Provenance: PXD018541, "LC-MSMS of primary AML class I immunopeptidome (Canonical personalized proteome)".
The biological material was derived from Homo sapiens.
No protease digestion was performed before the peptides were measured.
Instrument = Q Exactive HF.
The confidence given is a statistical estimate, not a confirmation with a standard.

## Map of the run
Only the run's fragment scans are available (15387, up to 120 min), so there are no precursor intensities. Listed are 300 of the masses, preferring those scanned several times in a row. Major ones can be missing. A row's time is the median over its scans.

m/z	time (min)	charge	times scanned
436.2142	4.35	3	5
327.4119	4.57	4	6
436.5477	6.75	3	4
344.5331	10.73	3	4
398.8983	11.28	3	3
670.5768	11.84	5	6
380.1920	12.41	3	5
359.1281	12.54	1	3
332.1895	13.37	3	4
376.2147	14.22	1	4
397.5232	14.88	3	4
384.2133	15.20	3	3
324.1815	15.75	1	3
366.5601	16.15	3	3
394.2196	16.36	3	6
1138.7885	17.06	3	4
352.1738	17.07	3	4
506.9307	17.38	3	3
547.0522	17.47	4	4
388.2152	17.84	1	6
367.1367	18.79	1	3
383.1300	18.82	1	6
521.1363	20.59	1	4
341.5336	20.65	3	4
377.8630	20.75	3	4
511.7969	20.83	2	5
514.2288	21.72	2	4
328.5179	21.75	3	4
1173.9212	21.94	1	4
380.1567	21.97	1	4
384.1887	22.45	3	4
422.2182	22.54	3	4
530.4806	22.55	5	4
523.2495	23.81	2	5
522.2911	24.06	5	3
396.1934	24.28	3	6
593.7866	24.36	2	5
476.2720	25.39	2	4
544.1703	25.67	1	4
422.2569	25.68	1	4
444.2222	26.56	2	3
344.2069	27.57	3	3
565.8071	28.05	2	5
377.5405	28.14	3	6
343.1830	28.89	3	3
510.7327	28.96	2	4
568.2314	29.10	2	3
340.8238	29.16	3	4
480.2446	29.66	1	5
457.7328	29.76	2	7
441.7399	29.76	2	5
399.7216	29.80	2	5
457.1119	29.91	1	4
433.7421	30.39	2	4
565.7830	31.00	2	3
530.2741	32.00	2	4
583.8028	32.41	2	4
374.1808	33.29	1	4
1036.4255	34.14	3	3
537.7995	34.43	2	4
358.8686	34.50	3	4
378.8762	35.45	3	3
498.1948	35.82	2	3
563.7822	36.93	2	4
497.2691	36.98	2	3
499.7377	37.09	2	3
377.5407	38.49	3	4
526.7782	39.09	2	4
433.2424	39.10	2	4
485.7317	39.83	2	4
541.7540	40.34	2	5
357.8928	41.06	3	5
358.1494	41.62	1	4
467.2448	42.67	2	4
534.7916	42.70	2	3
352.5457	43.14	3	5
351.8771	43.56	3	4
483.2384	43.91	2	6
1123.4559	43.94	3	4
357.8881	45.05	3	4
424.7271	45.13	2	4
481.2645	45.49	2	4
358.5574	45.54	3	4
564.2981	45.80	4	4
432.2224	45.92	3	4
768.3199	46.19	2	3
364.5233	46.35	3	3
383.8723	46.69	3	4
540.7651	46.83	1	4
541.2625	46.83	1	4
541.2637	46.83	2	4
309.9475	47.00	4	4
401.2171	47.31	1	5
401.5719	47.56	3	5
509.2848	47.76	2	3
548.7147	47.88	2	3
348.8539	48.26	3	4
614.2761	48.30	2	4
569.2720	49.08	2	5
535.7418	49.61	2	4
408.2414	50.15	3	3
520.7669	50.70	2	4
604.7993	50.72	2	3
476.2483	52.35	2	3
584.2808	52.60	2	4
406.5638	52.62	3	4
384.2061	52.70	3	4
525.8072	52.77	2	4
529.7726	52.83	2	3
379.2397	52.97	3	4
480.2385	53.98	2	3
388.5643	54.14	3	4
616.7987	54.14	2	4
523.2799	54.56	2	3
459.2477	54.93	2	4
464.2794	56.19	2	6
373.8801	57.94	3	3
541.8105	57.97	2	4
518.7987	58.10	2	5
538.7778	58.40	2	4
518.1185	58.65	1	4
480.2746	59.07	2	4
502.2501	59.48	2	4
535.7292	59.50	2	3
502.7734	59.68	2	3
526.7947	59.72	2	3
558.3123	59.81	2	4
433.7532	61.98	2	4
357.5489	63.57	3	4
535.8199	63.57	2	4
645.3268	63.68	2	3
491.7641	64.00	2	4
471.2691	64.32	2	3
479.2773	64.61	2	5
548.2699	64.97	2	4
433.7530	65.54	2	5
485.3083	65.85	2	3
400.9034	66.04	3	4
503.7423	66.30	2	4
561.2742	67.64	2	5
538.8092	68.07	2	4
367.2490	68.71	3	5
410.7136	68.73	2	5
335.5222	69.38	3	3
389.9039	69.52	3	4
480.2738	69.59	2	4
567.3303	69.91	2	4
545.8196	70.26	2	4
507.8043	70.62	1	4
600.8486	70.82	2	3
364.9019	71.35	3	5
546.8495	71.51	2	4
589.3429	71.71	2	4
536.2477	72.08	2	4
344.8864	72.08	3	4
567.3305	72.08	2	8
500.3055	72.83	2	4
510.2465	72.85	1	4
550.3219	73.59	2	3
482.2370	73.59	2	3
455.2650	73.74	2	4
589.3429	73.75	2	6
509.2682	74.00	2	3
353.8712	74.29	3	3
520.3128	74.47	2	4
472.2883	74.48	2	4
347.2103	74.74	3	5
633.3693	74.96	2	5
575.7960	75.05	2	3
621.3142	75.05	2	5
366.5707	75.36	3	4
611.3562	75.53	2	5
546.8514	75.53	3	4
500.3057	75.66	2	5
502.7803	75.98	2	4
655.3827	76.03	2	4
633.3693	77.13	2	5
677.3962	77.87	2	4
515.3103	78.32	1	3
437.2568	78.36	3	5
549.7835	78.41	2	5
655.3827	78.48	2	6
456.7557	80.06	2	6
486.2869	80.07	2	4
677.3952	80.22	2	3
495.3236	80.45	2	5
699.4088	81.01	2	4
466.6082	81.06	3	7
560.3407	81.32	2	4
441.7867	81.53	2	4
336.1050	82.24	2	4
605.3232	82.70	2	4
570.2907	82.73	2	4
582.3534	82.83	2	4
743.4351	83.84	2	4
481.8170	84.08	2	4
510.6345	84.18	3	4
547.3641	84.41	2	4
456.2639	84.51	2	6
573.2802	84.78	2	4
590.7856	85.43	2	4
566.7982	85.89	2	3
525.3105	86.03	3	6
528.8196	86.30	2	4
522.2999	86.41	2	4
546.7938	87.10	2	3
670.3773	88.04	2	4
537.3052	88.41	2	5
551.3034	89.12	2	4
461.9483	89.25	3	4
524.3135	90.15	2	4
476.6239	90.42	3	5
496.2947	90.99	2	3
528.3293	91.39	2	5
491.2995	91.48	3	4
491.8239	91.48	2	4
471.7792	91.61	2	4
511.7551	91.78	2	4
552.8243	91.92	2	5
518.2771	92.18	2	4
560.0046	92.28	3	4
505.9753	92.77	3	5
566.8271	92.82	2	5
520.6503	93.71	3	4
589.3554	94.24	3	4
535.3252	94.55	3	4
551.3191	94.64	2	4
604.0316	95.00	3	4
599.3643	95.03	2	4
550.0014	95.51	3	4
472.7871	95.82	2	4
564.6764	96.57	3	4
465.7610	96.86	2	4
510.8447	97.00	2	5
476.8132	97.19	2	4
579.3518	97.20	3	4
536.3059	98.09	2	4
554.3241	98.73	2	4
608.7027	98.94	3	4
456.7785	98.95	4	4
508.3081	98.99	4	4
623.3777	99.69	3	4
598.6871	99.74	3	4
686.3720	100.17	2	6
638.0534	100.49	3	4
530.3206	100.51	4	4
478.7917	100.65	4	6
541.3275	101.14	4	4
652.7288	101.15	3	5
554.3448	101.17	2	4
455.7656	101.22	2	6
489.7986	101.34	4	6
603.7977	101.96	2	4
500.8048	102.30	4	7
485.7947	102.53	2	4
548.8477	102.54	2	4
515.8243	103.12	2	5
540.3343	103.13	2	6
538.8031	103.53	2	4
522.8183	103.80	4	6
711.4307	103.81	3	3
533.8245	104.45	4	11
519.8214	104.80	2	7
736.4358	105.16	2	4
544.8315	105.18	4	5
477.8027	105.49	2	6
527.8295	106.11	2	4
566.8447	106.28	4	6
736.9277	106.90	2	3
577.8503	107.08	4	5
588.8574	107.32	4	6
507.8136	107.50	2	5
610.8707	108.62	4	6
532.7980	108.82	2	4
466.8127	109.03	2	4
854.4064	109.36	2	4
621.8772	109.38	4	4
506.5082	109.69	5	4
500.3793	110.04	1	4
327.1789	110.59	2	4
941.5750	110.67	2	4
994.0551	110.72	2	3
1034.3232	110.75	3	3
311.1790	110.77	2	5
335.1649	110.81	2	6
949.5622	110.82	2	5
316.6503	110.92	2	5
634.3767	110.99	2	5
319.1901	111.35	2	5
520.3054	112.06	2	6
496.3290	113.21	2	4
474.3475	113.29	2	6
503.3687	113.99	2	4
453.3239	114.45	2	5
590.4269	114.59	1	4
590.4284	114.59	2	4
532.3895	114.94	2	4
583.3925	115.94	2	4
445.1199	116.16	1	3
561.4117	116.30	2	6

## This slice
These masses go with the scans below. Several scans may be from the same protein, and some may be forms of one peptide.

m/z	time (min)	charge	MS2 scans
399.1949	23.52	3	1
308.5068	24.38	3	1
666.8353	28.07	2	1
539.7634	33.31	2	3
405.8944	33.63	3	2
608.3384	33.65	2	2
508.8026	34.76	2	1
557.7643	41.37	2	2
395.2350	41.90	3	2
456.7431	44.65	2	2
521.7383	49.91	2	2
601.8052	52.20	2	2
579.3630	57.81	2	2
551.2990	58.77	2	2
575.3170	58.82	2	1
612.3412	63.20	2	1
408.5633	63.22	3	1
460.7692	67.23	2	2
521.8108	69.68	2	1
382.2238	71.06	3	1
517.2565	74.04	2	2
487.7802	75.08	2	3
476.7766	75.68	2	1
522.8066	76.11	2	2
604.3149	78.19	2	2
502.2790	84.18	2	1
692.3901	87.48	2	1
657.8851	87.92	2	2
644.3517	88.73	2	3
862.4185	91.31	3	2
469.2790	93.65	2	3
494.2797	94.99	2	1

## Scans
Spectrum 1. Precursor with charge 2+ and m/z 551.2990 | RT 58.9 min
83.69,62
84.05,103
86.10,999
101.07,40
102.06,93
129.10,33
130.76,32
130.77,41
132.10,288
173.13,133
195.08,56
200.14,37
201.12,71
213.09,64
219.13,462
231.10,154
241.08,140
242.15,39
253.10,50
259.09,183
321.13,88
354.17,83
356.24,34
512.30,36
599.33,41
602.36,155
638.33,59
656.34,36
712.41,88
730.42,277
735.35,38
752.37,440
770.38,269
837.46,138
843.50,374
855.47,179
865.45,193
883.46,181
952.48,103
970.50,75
Match: EELQRNISL, probability 0.99
Ions assigned: 86.10 immonium L/I; 219.13 y2; 752.37 b6-H2O; 843.50 y7; 132.10 y1; 730.42 y6; 770.38 b6; 865.45 b7-H2O; 259.09 b2; 883.46 b7; 855.47 a7; 602.36 y5; 231.10 a2; 241.08 b2-H2O; 952.48 b8-H2O; 84.05 immonium E-H2O; 102.06 a1; 712.41 y6-H2O; 354.17 b3-H2O; 970.50 b8; 201.12 y2-H2O; 638.33 b5-H2O; 101.07 immonium Q; 242.15 internal LQ; 656.34 b5; 512.30 internal LQRN

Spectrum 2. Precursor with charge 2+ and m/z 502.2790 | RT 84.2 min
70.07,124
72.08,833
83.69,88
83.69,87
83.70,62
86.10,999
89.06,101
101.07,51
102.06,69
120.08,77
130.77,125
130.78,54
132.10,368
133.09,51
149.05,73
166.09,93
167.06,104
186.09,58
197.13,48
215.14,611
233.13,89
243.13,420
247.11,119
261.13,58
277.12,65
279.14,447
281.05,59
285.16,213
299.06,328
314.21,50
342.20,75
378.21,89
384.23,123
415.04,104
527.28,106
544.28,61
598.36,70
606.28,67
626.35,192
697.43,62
Match: LEVGQVVM[Oxidation]L, probability 0.99
Ions assigned: 86.10 immonium L/I; 72.08 immonium V; 215.14 a2; 279.14 y2; 243.13 b2; 132.10 y1; 285.16 internal VGQ; 626.35 b6; 384.23 internal VGQV; 247.11 internal VM[Oxidation]; 527.28 b5; 378.21 y3; 342.20 b3; 598.36 a6; 102.06 immonium E; 697.43 y7-CH4SO; 261.13 y2-H2O; 186.09 internal GQ; 101.07 immonium Q; 314.21 a3

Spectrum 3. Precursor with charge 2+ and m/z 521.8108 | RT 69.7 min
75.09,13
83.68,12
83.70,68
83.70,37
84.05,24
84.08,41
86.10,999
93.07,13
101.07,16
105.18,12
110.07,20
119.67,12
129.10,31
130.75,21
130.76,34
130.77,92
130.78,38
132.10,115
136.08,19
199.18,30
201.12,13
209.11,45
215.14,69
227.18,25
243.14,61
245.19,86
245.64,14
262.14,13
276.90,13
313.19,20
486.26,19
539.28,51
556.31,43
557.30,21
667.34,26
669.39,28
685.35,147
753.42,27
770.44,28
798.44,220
Match: IEDKAQILL, probability 0.98
Ions assigned: 86.10 immonium L/I; 798.44 b7; 685.35 b6; 132.10 y1; 245.19 y2; 215.14 a2; 243.14 b2; 539.28 b5-H2O; 84.08 immonium K-NH3; 770.44 a7; 667.34 b6-H2O; 227.18 y2-H2O; 84.05 immonium E-H2O; 313.19 internal AQI; 486.26 b4; 101.07 immonium Q

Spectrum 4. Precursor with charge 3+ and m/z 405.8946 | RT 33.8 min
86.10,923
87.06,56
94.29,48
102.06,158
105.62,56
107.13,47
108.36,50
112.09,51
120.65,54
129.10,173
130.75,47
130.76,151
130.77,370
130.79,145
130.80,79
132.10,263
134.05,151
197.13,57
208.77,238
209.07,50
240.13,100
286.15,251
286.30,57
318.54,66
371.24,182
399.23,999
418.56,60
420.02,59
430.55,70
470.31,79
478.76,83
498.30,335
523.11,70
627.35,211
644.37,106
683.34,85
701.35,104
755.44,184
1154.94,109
Match: RELVEKNSQL, probability 0.99
Ions assigned: 399.23 b3; 86.10 immonium L/I; 498.30 b4; 132.10 y1; 286.15 b2; 627.35 b5; 755.44 b6; 371.24 a3; 102.06 immonium E; 701.35 y6-NH3; 478.76 b8 2+; 470.31 a4; 87.06 immonium N

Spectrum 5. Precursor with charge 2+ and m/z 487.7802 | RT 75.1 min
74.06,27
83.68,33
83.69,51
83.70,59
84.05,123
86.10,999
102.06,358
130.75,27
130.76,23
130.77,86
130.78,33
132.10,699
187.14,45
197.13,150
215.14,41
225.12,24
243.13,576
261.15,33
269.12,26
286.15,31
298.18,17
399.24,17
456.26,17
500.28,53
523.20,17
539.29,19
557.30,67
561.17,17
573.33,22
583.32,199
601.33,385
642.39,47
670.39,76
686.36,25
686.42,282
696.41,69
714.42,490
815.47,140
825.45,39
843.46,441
Match: ERLTTLEL, probability 0.95
Ions assigned: 86.10 immonium L/I; 132.10 y1; 243.13 y2-H2O; 714.42 b6; 843.46 b7; 601.33 b5; 102.06 a1; 686.42 a6; 583.32 b5-H2O; 197.13 internal LT-H2O; 815.47 a7; 84.05 immonium E-H2O; 696.41 b6-H2O; 500.28 b4; 187.14 internal LT-CO; 215.14 internal LT; 825.45 b7-H2O; 261.15 y2; 286.15 b2; 74.06 immonium T; 269.12 b2-NH3; 573.33 a5; 399.24 b3

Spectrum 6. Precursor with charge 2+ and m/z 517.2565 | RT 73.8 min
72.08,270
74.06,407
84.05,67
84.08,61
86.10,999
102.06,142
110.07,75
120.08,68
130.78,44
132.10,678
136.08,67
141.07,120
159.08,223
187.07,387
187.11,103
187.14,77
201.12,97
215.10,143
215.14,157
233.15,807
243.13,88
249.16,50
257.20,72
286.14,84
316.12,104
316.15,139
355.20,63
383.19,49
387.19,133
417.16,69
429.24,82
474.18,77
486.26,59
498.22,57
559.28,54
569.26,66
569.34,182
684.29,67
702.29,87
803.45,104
Match: GEETGIDVTL, probability 0.99
Ions assigned: 86.10 immonium L/I; 233.15 y2; 132.10 y1; 74.06 immonium T; 187.07 b2; 72.08 immonium V; 159.08 a2; 215.14 y2-H2O; 215.10 internal DV; 102.06 immonium E; 316.15 internal DVT; 387.19 internal TGID; 316.12 b3; 187.11 internal DV-CO; 201.12 internal VT; 702.29 b7; 286.14 internal GID; 429.24 y4-H2O; 474.18 b5; 417.16 b4; 684.29 b7-H2O; 84.05 immonium E-H2O; 569.26 b6-H2O

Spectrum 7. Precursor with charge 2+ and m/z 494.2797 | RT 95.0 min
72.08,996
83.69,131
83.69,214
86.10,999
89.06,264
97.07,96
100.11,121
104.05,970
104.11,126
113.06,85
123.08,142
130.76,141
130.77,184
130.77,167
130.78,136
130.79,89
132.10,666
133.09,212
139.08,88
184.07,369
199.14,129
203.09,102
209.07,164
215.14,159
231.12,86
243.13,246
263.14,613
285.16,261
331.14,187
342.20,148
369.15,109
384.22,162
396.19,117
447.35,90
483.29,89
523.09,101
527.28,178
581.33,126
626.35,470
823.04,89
Relative to scan 2, this peptide measures about 16.00 Da lighter. Recurring here: scan 2's b2, b3, b5, b6 and y1. Shifted by that mass: scan 2's y2 to 263.14.
Match: LEVGQVVML, probability 0.99
Ions assigned: 86.10 immonium L/I; 72.08 immonium V; 104.05 immonium M; 132.10 y1; 263.14 y2; 626.35 b6; 285.16 internal VGQ; 243.13 b2; 527.28 b5; 384.22 internal VGQV; 215.14 a2; 342.20 b3; 199.14 internal VV; 231.12 internal VM

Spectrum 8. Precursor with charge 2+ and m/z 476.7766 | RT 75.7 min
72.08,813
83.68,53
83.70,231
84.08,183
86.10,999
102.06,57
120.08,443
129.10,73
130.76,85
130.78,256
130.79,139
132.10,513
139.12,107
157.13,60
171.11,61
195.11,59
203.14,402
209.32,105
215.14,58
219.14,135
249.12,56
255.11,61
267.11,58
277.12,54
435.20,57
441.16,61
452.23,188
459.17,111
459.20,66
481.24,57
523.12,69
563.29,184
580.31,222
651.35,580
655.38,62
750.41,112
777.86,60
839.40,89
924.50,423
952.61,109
Match: HETLVAVAL, probability 0.99
Ions assigned: 86.10 immonium L/I; 72.08 immonium V; 651.35 b6; 132.10 y1; 203.14 y2; 580.31 b5; 750.41 b7; 171.11 internal VA; 267.11 b2; 215.14 internal TL; 481.24 b4; 102.06 immonium E

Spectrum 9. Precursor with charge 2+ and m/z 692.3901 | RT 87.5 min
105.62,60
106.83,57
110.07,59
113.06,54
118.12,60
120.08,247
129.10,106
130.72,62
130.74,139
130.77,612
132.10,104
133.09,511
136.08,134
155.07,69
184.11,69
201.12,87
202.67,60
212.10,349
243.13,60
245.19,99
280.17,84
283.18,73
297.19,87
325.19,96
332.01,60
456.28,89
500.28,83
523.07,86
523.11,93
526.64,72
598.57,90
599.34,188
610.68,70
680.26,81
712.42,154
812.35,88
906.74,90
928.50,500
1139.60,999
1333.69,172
Match: KELEVIDTPNIL, probability 0.99
Ions assigned: 1139.60 b10; 928.50 b8; 599.34 b5; 712.42 b6; 132.10 y1; 245.19 y2; 325.19 internal PNI; 456.28 y4; 500.28 b4

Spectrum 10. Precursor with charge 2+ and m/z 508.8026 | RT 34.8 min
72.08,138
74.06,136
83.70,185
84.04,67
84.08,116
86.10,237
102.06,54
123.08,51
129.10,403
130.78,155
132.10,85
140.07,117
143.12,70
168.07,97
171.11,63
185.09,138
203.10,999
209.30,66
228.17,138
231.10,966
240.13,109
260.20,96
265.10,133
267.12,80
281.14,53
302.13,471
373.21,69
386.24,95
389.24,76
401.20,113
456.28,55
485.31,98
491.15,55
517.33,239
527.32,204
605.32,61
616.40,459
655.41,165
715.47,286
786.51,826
Match: TEAVVKEKL, probability 0.99
Ions assigned: 203.10 a2; 231.10 b2; 786.51 y7; 302.13 b3; 616.40 y5; 715.47 y6; 517.33 y4; 86.10 immonium L/I; 72.08 immonium V; 228.17 internal VK; 74.06 a1; 84.08 immonium K-NH3; 401.20 b4; 485.31 internal VKEK; 260.20 y2; 386.24 internal KEK; 132.10 y1; 389.24 y3; 143.12 internal AV-CO; 373.21 a4; 84.04 immonium E-H2O; 171.11 internal AV; 456.28 internal VVKE; 102.06 immonium E

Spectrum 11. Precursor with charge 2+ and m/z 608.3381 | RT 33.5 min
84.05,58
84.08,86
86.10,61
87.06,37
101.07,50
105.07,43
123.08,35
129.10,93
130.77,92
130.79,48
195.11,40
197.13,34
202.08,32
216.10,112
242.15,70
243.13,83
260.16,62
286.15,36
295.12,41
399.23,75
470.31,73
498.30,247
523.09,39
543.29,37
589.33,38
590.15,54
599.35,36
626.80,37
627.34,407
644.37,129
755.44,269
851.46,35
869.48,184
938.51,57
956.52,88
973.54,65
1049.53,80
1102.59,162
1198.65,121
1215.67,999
Same neutral mass as scan 4, at another charge and at about the same time. The peaks in common include that scan's b2, b3, b4, b5 and b6.
Match: RELVEKNSQL, probability 0.99
Ions assigned: 1215.67 precursor; 627.34 b5; 755.44 b6; 498.30 b4; 869.48 b7; 956.52 b8; 84.08 immonium K-NH3; 243.13 y2-NH3; 399.23 b3; 470.31 a4; 242.15 y2-H2O; 260.16 y2; 86.10 immonium L/I; 84.05 immonium E-H2O; 938.51 b8-H2O; 101.07 immonium Q; 589.33 y5; 87.06 immonium N; 599.35 a5; 286.15 b2

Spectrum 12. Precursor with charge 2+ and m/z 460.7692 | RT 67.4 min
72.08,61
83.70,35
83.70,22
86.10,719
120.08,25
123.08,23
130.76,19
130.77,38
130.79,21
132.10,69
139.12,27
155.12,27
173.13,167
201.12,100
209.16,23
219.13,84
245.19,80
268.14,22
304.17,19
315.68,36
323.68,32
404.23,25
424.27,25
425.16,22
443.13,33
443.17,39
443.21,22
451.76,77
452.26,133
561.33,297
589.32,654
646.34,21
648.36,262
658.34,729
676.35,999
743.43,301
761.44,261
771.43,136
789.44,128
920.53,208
Match: [Gln->pyro-Glu]-QRALHSIL, probability 0.99
Ions assigned: 676.35 b6; 658.34 b6-H2O; 86.10 immonium L/I; 589.32 b5; 561.33 a5; 648.36 a6; 761.44 a7; 920.53 precursor; 173.13 internal SI-CO; 771.43 b7-H2O; 452.26 b4; 789.44 b7; 201.12 internal SI; 245.19 y2; 451.76 precursor-H2O 2+; 132.10 y1; 424.27 a4; 268.14 b2

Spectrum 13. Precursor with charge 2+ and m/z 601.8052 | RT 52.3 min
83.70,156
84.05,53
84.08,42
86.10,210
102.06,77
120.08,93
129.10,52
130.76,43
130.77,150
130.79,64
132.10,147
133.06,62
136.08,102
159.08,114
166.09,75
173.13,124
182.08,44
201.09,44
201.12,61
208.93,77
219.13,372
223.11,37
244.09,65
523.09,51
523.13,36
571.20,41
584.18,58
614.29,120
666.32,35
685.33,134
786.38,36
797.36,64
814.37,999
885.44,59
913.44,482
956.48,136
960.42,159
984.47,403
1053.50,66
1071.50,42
Match: QREEAAEVASL, probability 0.98
Ions assigned: 814.37 b7; 913.44 b8; 984.47 b9; 219.13 y2; 86.10 immonium L/I; 132.10 y1; 956.48 a9; 685.33 b6; 614.29 b5; 159.08 internal AS; 102.06 immonium E; 1053.50 b10-H2O; 201.12 y2-H2O; 885.44 a8; 84.05 immonium E-H2O; 201.09 internal EA; 1071.50 b10; 786.38 a7

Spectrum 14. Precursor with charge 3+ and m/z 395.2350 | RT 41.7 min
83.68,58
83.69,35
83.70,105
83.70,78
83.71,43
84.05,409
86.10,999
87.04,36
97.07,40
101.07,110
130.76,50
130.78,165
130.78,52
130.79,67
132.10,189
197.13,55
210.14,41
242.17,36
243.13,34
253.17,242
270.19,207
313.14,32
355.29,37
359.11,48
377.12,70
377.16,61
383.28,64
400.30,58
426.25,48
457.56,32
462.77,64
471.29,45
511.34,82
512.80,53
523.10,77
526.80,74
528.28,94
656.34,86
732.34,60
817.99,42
Match: LRIQQREQL, probability 0.99
Ions assigned: 86.10 immonium L/I; 84.05 immonium E-H2O; 253.17 b2-NH3; 270.19 b2; 132.10 y1; 101.07 immonium Q; 528.28 y4-NH3; 656.34 y5-NH3; 511.34 b4; 526.80 b8 2+; 383.28 b3; 462.77 b7 2+; 355.29 a3; 243.13 y2-NH3

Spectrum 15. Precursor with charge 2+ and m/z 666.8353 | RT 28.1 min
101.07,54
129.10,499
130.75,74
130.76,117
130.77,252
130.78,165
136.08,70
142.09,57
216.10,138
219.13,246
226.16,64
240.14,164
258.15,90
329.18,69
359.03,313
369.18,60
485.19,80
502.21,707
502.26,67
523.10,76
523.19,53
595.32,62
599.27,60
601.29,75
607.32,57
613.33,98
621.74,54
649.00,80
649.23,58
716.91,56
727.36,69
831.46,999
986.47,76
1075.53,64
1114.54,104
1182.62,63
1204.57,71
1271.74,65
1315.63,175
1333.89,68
Match: KEEDPKTASQSL, probability 0.99
Ions assigned: 831.46 y8; 502.21 b4; 219.13 y2; 240.14 b2-H2O; 216.10 internal SQ; 1114.54 b10; 613.33 internal PKTASQ; 258.15 b2; 485.19 b4-NH3; 601.29 b11 2+; 1204.57 y11; 727.36 b6; 329.18 y3-H2O; 226.16 internal PK; 1075.53 y10; 369.18 b3-H2O; 599.27 b5; 101.07 immonium Q

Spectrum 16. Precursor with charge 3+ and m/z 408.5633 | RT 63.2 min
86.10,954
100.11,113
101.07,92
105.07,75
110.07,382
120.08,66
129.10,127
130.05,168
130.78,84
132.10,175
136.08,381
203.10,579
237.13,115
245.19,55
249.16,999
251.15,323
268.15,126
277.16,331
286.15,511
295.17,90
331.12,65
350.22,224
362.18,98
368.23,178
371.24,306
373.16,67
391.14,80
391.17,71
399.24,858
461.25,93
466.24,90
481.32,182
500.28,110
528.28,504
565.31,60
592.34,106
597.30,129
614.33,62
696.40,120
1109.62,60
Match: RELESQLHVL, probability 0.99
Ions assigned: 86.10 immonium L/I; 399.24 b3; 286.15 b2; 528.28 b4; 110.07 immonium H; 251.15 internal LH; 371.24 a3; 350.22 y3-H2O; 481.32 y4; 368.23 y3; 132.10 y1; 597.30 b5-H2O; 696.40 y6; 237.13 internal HV; 500.28 a4; 592.34 y5-NH3; 101.07 immonium Q; 466.24 internal SQLH

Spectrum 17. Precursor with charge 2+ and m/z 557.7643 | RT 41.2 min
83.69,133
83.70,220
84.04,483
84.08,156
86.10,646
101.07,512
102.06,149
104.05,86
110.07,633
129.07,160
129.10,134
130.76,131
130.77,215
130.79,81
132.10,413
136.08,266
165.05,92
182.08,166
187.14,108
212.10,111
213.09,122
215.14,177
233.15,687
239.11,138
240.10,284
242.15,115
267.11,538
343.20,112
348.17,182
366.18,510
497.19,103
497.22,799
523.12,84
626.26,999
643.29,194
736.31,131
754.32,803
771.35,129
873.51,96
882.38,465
Match: HEVMEQQTI, probability 0.60 / HEVMEQQTL, probability 0.40
These differ only by I and L, which have the same mass.
Ions assigned, taking the likeliest candidate: 626.26 b5; 754.32 b6; 497.22 b4; 233.15 y2; 86.10 immonium L/I; 110.07 immonium H; 267.11 b2; 101.07 immonium Q; 366.18 b3; 84.04 immonium E-H2O; 882.38 b7; 132.10 y1; 348.17 b3-H2O; 215.14 y2-H2O; 102.06 immonium E; 239.11 a2; 736.31 b6-H2O; 343.20 y3-H2O; 104.05 immonium M

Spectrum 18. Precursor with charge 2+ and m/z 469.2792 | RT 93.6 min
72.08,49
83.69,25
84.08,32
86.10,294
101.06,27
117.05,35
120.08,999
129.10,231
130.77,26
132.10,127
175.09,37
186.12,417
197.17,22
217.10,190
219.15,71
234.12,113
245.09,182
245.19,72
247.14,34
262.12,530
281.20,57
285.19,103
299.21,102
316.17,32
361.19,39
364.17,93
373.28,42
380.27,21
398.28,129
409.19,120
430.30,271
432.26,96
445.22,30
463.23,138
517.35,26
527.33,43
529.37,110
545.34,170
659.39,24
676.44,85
Match: FNFVGKIL, probability 0.85 / FNFVGKLL, probability 0.10
These differ only by I and L, which have the same mass.
Ions assigned, taking the likeliest candidate: 120.08 immonium F; 262.12 b2; 186.12 internal GK; 86.10 immonium L/I; 430.30 y4; 245.09 b2-NH3; 398.28 internal VGKI; 132.10 y1; 409.19 b3; 234.12 a2; 529.37 y5; 285.19 internal VGK; 299.21 internal GKI; 432.26 internal FVGK; 676.44 y6; 245.19 y2; 219.15 internal FV-CO; 72.08 immonium V; 373.28 y3; 361.19 internal NFV; 247.14 internal FV; 84.08 immonium K-NH3

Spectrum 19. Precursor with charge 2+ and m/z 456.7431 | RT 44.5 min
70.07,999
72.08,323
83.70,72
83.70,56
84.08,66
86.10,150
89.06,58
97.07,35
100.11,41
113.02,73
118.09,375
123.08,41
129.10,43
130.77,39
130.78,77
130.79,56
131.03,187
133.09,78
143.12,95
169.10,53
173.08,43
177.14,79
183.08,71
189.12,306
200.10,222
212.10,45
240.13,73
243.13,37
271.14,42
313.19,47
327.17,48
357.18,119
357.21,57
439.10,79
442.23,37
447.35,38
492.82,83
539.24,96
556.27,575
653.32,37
Match: AQLENPAAV, probability 0.99
Ions assigned: 70.07 immonium P; 556.27 b5; 118.09 y1; 72.08 immonium V; 189.12 y2; 200.10 b2; 86.10 immonium L/I; 357.18 internal LEN; 539.24 b5-NH3; 240.13 internal PAA; 183.08 b2-NH3; 357.21 y4; 169.10 internal PA; 313.19 b3; 212.10 internal NP; 442.23 b4; 243.13 internal LE; 653.32 b6

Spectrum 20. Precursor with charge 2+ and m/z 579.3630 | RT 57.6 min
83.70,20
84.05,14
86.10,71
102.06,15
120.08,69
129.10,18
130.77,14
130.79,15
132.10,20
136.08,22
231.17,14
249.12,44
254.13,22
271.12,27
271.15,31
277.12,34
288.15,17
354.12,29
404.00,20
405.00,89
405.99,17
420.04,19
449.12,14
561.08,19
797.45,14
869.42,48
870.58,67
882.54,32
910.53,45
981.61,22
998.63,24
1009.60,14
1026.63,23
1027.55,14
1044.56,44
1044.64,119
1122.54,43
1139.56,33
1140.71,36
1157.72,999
Match: MRKIREIVL, probability 0.90
Ions assigned: 1157.72 precursor; 86.10 immonium L/I; 870.58 y7; 910.53 b7-NH3; 271.12 b2-NH3; 998.63 a8; 1026.63 b8; 132.10 y1; 288.15 b2; 102.06 immonium E; 84.05 immonium E-H2O; 797.45 b6-NH3; 231.17 y2; 1009.60 b8-NH3

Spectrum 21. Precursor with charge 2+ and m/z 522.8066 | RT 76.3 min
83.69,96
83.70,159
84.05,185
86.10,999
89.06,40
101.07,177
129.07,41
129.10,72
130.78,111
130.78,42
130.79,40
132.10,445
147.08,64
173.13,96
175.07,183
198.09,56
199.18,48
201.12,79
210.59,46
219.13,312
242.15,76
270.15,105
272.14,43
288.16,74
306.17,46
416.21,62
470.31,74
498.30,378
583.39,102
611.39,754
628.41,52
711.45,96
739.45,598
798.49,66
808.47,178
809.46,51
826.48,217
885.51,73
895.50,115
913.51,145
Match: DRLLLQSSL, probability 0.99
Ions assigned: 86.10 immonium L/I; 611.39 b5; 739.45 b6; 132.10 y1; 498.30 b4; 219.13 y2; 826.48 b7; 84.05 immonium Q-NH3; 175.07 internal SS; 808.47 b7-H2O; 101.07 immonium Q; 913.51 b8; 895.50 b8-H2O; 583.39 a5; 711.45 a6; 201.12 y2-H2O; 242.15 internal LQ; 470.31 a4; 288.16 y3-H2O; 885.51 a8; 798.49 a7; 147.08 internal SS-CO; 416.21 y4-H2O; 306.17 y3; 272.14 b2

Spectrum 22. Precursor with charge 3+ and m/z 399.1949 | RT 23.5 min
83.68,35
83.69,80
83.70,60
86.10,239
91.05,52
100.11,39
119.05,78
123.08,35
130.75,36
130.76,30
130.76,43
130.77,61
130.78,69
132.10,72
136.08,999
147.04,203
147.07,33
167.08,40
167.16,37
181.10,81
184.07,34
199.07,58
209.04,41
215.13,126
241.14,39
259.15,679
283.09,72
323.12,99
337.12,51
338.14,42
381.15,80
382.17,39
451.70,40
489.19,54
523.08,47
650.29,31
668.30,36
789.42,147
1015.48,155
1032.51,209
Match: YQDERERSL, probability 0.85
Ions assigned: 136.08 immonium Y; 86.10 immonium L/I; 1032.51 y8; 1015.48 y8-NH3; 789.42 y6; 132.10 y1; 338.14 b5-NH3 2+

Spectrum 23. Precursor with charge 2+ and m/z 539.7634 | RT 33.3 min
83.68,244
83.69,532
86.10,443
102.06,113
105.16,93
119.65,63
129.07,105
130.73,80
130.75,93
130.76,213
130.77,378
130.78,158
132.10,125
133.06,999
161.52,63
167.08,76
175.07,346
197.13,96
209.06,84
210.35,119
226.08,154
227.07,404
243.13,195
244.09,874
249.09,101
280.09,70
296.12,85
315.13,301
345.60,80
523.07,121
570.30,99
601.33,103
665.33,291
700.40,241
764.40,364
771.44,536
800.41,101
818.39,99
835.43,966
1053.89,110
Match: DQAVRTM[Oxidation]EI, probability 0.99
Ions assigned: 835.43 y7; 244.09 b2; 771.44 y7-CH4SO; 86.10 immonium L/I; 227.07 b2-NH3; 764.40 y6; 315.13 b3; 665.33 y5; 700.40 y6-CH4SO; 243.13 y2-H2O; 226.08 b2-H2O; 132.10 y1; 102.06 immonium E; 601.33 y5-CH4SO; 249.09 internal TM[Oxidation]; 818.39 b7; 570.30 b5

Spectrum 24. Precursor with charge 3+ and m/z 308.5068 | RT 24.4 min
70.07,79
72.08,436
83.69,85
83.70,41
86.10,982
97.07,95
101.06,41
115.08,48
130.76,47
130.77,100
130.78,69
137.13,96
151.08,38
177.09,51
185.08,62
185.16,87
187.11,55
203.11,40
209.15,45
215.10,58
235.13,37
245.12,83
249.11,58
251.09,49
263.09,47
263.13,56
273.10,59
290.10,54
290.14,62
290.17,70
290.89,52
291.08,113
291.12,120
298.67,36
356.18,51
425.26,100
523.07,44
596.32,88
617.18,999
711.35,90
Match: IVDGNHRL, probability 0.90
Ions assigned: 86.10 immonium L/I; 72.08 immonium V; 425.26 y3; 711.35 y6; 596.32 y5; 185.16 a2; 356.18 y6 2+; 298.67 y5 2+

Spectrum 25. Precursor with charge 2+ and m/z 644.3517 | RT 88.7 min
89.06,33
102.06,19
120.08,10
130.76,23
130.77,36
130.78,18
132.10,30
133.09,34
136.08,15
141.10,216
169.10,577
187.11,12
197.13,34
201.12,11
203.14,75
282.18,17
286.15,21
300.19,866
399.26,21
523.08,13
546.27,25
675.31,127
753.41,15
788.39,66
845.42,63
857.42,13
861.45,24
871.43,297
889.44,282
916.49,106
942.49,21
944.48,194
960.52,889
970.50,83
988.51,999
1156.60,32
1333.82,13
Match: REPYELTVPAL, probability 0.99
Ions assigned: 988.51 b8; 960.52 a8; 300.19 y3; 169.10 internal PA; 871.43 b7-H2O; 889.44 b7; 141.10 internal PA-CO; 675.31 b5; 970.50 b8-H2O; 203.14 y2; 788.39 b6; 197.13 internal VP; 1156.60 b10; 132.10 y1; 546.27 b4; 861.45 a7; 399.26 y4; 286.15 b2; 102.06 immonium E; 282.18 y3-H2O; 136.08 immonium Y; 201.12 internal TV

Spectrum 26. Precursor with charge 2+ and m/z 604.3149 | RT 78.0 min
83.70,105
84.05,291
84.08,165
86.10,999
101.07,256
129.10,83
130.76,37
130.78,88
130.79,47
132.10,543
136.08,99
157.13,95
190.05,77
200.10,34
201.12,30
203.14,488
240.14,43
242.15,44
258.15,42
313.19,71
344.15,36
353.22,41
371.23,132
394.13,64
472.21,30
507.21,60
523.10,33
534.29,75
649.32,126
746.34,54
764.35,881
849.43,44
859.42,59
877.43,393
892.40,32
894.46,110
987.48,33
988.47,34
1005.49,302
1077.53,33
Match: KEIYDDLQAL, probability 0.99
Ions assigned: 86.10 immonium L/I; 764.35 b6; 132.10 y1; 203.14 y2; 877.43 b7; 1005.49 b8; 84.05 immonium E-H2O; 101.07 immonium Q; 84.08 immonium K-NH3; 371.23 b3; 649.32 b5; 136.08 immonium Y; 534.29 b4; 313.19 y3-H2O; 394.13 internal YDD; 507.21 internal IYDD; 859.42 b7-H2O; 746.34 b6-H2O; 849.43 a7; 242.15 internal LQ; 240.14 b2-H2O; 258.15 b2; 353.22 b3-H2O; 344.15 internal DDL; 200.10 internal QA; 988.47 b8-NH3; 987.48 b8-H2O; 472.21 internal DDLQ

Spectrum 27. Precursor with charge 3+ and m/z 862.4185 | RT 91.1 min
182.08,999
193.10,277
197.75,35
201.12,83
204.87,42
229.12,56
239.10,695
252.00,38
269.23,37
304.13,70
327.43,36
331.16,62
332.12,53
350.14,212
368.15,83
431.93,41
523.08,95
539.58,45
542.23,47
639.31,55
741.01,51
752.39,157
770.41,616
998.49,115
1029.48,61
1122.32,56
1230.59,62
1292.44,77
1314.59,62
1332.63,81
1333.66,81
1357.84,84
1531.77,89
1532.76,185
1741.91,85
Match: KDSPQTIPTYTDALHVYSTVEGY, probability 0.90
Ions assigned: 182.08 y1; 239.10 y2; 770.41 b7; 350.14 y3-H2O; 752.39 b7-H2O; 1531.77 b14; 201.12 internal TV; 368.15 y3; 331.16 b3; 229.12 internal VE; 639.31 b6-H2O

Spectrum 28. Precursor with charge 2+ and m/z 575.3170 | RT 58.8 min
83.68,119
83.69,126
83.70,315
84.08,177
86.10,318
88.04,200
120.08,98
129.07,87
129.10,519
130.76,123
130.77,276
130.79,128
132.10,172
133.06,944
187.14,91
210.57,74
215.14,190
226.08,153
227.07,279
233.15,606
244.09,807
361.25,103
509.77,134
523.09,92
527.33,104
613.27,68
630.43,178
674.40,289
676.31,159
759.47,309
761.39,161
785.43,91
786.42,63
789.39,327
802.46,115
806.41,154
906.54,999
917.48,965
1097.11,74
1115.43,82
Match: DQFERIKTL, probability 0.99
Ions assigned: 906.54 y7; 917.48 b7; 244.09 b2; 233.15 y2; 789.39 b6; 86.10 immonium L/I; 759.47 y6; 227.07 b2-NH3; 88.04 a1; 215.14 y2-H2O; 630.43 y5; 84.08 immonium K-NH3; 132.10 y1; 761.39 a6; 676.31 b5; 226.08 b2-H2O; 509.77 b8 2+; 527.33 internal ERIK; 361.25 y3; 120.08 immonium F

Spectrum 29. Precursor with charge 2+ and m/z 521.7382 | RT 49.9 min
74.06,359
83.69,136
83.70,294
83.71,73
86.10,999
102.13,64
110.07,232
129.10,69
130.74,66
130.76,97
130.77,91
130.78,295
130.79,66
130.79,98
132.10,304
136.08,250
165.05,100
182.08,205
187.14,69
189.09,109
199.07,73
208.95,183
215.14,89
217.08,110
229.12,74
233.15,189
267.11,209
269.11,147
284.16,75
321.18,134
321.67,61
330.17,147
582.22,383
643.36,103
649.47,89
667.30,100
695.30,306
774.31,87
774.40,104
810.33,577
Match: HEEEGIDTL, probability 0.99
Ions assigned: 86.10 immonium L/I; 810.33 b7; 582.22 b5; 74.06 immonium T; 695.30 b6; 132.10 y1; 110.07 immonium H; 267.11 b2; 233.15 y2; 330.17 y3-H2O; 217.08 internal DT; 189.09 internal DT-CO; 215.14 y2-H2O; 229.12 internal ID; 199.07 internal DT-H2O

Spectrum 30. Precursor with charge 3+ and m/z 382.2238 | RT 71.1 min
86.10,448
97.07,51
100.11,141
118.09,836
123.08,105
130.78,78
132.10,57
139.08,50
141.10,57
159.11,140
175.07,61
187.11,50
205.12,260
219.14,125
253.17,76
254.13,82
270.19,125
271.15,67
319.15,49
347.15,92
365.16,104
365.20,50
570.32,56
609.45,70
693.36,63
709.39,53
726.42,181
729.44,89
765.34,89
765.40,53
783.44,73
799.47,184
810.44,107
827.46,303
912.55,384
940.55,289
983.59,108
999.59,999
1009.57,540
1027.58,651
Match: NRWLRTISV, probability 0.99
Ions assigned: 999.59 a8; 118.09 y1; 1027.58 b8; 1009.57 b8-H2O; 86.10 immonium L/I; 912.55 a7; 827.46 b6; 940.55 b7; 205.12 y2; 799.47 a6; 726.42 b5; 270.19 internal LR; 810.44 b6-NH3; 254.13 b2-NH3; 271.15 b2; 570.32 b4; 709.39 b5-NH3; 187.11 y2-H2O

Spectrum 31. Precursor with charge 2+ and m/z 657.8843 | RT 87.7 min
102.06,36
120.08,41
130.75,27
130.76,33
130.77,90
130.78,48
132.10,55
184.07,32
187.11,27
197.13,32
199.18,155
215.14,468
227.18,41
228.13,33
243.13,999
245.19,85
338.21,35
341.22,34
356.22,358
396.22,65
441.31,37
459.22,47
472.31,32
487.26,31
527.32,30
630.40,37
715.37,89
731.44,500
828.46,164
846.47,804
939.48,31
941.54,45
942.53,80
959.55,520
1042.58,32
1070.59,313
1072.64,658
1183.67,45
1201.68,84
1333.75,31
Match: LELIDTRTQIL, probability 0.99
Ions assigned: 243.13 b2; 846.47 y7; 1072.64 y9; 959.55 y8; 731.44 y6; 215.14 a2; 356.22 b3; 1070.59 b9; 828.46 y7-H2O; 245.19 y2; 1201.68 y10; 942.53 b8; 132.10 y1; 941.54 y8-H2O; 1183.67 b10; 227.18 y2-H2O; 630.40 y5; 102.06 immonium E; 338.21 b3-H2O; 487.26 internal TRTQ

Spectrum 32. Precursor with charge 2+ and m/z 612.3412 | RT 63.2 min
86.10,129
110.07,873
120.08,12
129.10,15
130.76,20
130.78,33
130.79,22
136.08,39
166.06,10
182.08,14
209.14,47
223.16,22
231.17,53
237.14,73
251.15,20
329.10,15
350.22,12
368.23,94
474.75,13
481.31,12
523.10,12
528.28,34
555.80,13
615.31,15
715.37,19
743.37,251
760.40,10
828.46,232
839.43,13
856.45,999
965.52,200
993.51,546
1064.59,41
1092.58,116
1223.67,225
The same neutral mass as scan 16, in a different charge state and at about the same time. Shared peaks include scan 16's b4, y3 and y4.
Match: RELESQLHVL, probability 0.99
Ions assigned: 856.45 b7; 110.07 immonium H; 993.51 b8; 743.37 b6; 828.46 a7; 1223.67 precursor; 965.52 a8; 86.10 immonium L/I; 1092.58 b9; 368.23 y3; 237.14 internal HV; 231.17 y2; 209.14 internal HV-CO; 1064.59 a9; 528.28 b4; 223.16 internal LH-CO; 251.15 internal LH; 715.37 a6; 615.31 b5; 839.43 b7-NH3; 350.22 y3-H2O; 481.31 y4

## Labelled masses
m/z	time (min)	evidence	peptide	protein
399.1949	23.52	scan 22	YQDERERSL	SATB1
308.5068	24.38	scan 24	IVDGNHRL	SPTBN1 (or a close relative)
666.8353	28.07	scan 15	KEEDPKTASQSL	SATB1
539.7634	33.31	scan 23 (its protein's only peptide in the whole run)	DQAVRTM[Oxidation]EI	BIN2 (rests on one peptide)
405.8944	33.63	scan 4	RELVEKNSQL	TSC22D3
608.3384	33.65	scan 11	RELVEKNSQL	TSC22D3
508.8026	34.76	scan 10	TEAVVKEKL	SPTBN1
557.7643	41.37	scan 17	HEVMEQQTI (I or L uncertain)	MCM7 (or a close relative)
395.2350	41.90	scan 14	LRIQQREQL	TRAF3IP3
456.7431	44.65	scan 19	AQLENPAAV	GBP4
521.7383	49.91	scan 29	HEEEGIDTL	CNOT8
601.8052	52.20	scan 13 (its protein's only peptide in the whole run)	QREEAAEVASL	HIRIP3 (rests on one peptide)
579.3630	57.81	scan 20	MRKIREIVL	CNOT8
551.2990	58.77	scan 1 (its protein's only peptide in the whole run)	EELQRNISL	CLEC12A (rests on one peptide)
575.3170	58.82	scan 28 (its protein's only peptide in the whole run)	DQFERIKTL	PRKACA (rests on one peptide)
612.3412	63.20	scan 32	RELESQLHVL	TRAF3IP3
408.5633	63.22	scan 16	RELESQLHVL	TRAF3IP3
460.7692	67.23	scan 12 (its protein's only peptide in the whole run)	[Gln->pyro-Glu]-QRALHSIL	PSEN1 (rests on one peptide)
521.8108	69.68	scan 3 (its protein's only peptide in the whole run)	IEDKAQILL	ITGA5 (rests on one peptide)
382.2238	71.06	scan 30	NRWLRTISV	GNAS
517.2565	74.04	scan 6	GEETGIDVTL	AHNAK
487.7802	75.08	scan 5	ERLTTLEL	SPTBN1
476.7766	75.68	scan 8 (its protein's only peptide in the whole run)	HETLVAVAL	SLC39A3 (rests on one peptide)
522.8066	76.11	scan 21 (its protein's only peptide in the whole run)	DRLLLQSSL	RNF14 (rests on one peptide)
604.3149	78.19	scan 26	KEIYDDLQAL	UTP6
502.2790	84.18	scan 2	LEVGQVVM[Oxidation]L	UHRF1
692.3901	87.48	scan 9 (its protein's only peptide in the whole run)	KELEVIDTPNIL	GIMAP6 (rests on one peptide)
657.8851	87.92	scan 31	LELIDTRTQIL	SPTBN1
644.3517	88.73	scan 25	REPYELTVPAL	RBPMS
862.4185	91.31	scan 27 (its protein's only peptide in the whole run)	KDSPQTIPTYTDALHVYSTVEGY	CASP14, a contaminant (rests on one peptide)
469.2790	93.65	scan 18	FNFVGKIL	KHDRBS1 (or a close relative)
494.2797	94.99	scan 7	LEVGQVVML	UHRF1

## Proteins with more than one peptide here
- Scans 5, 10, 24 and 31: 4 peptides of Spectrin beta chain, non-erythrocytic 1 (SPTBN1, Q01082). These scans cover residues 138-145, 1347-1355, 1791-1801 and 2077-2084 of its 2364 residues. 1 of the peptides could also come from a close relative.
- Scans 14, 16 and 32: 2 peptides of TRAF3-interacting JNK-activating modulator (TRAF3IP3, Q9Y228). These scans cover residues 49-57 and 337-346 of its 551 residues.
- Scans 15 and 22: 2 peptides of DNA-binding protein SATB1 (SATB1, Q01826). These scans cover residues 411-422 and 444-452 of its 763 residues.
- Scans 20 and 29: 2 peptides of CCR4-NOT transcription complex subunit 8 (CNOT8, Q9UFF9). These scans cover residues 24-32 and 126-134 of its 292 residues.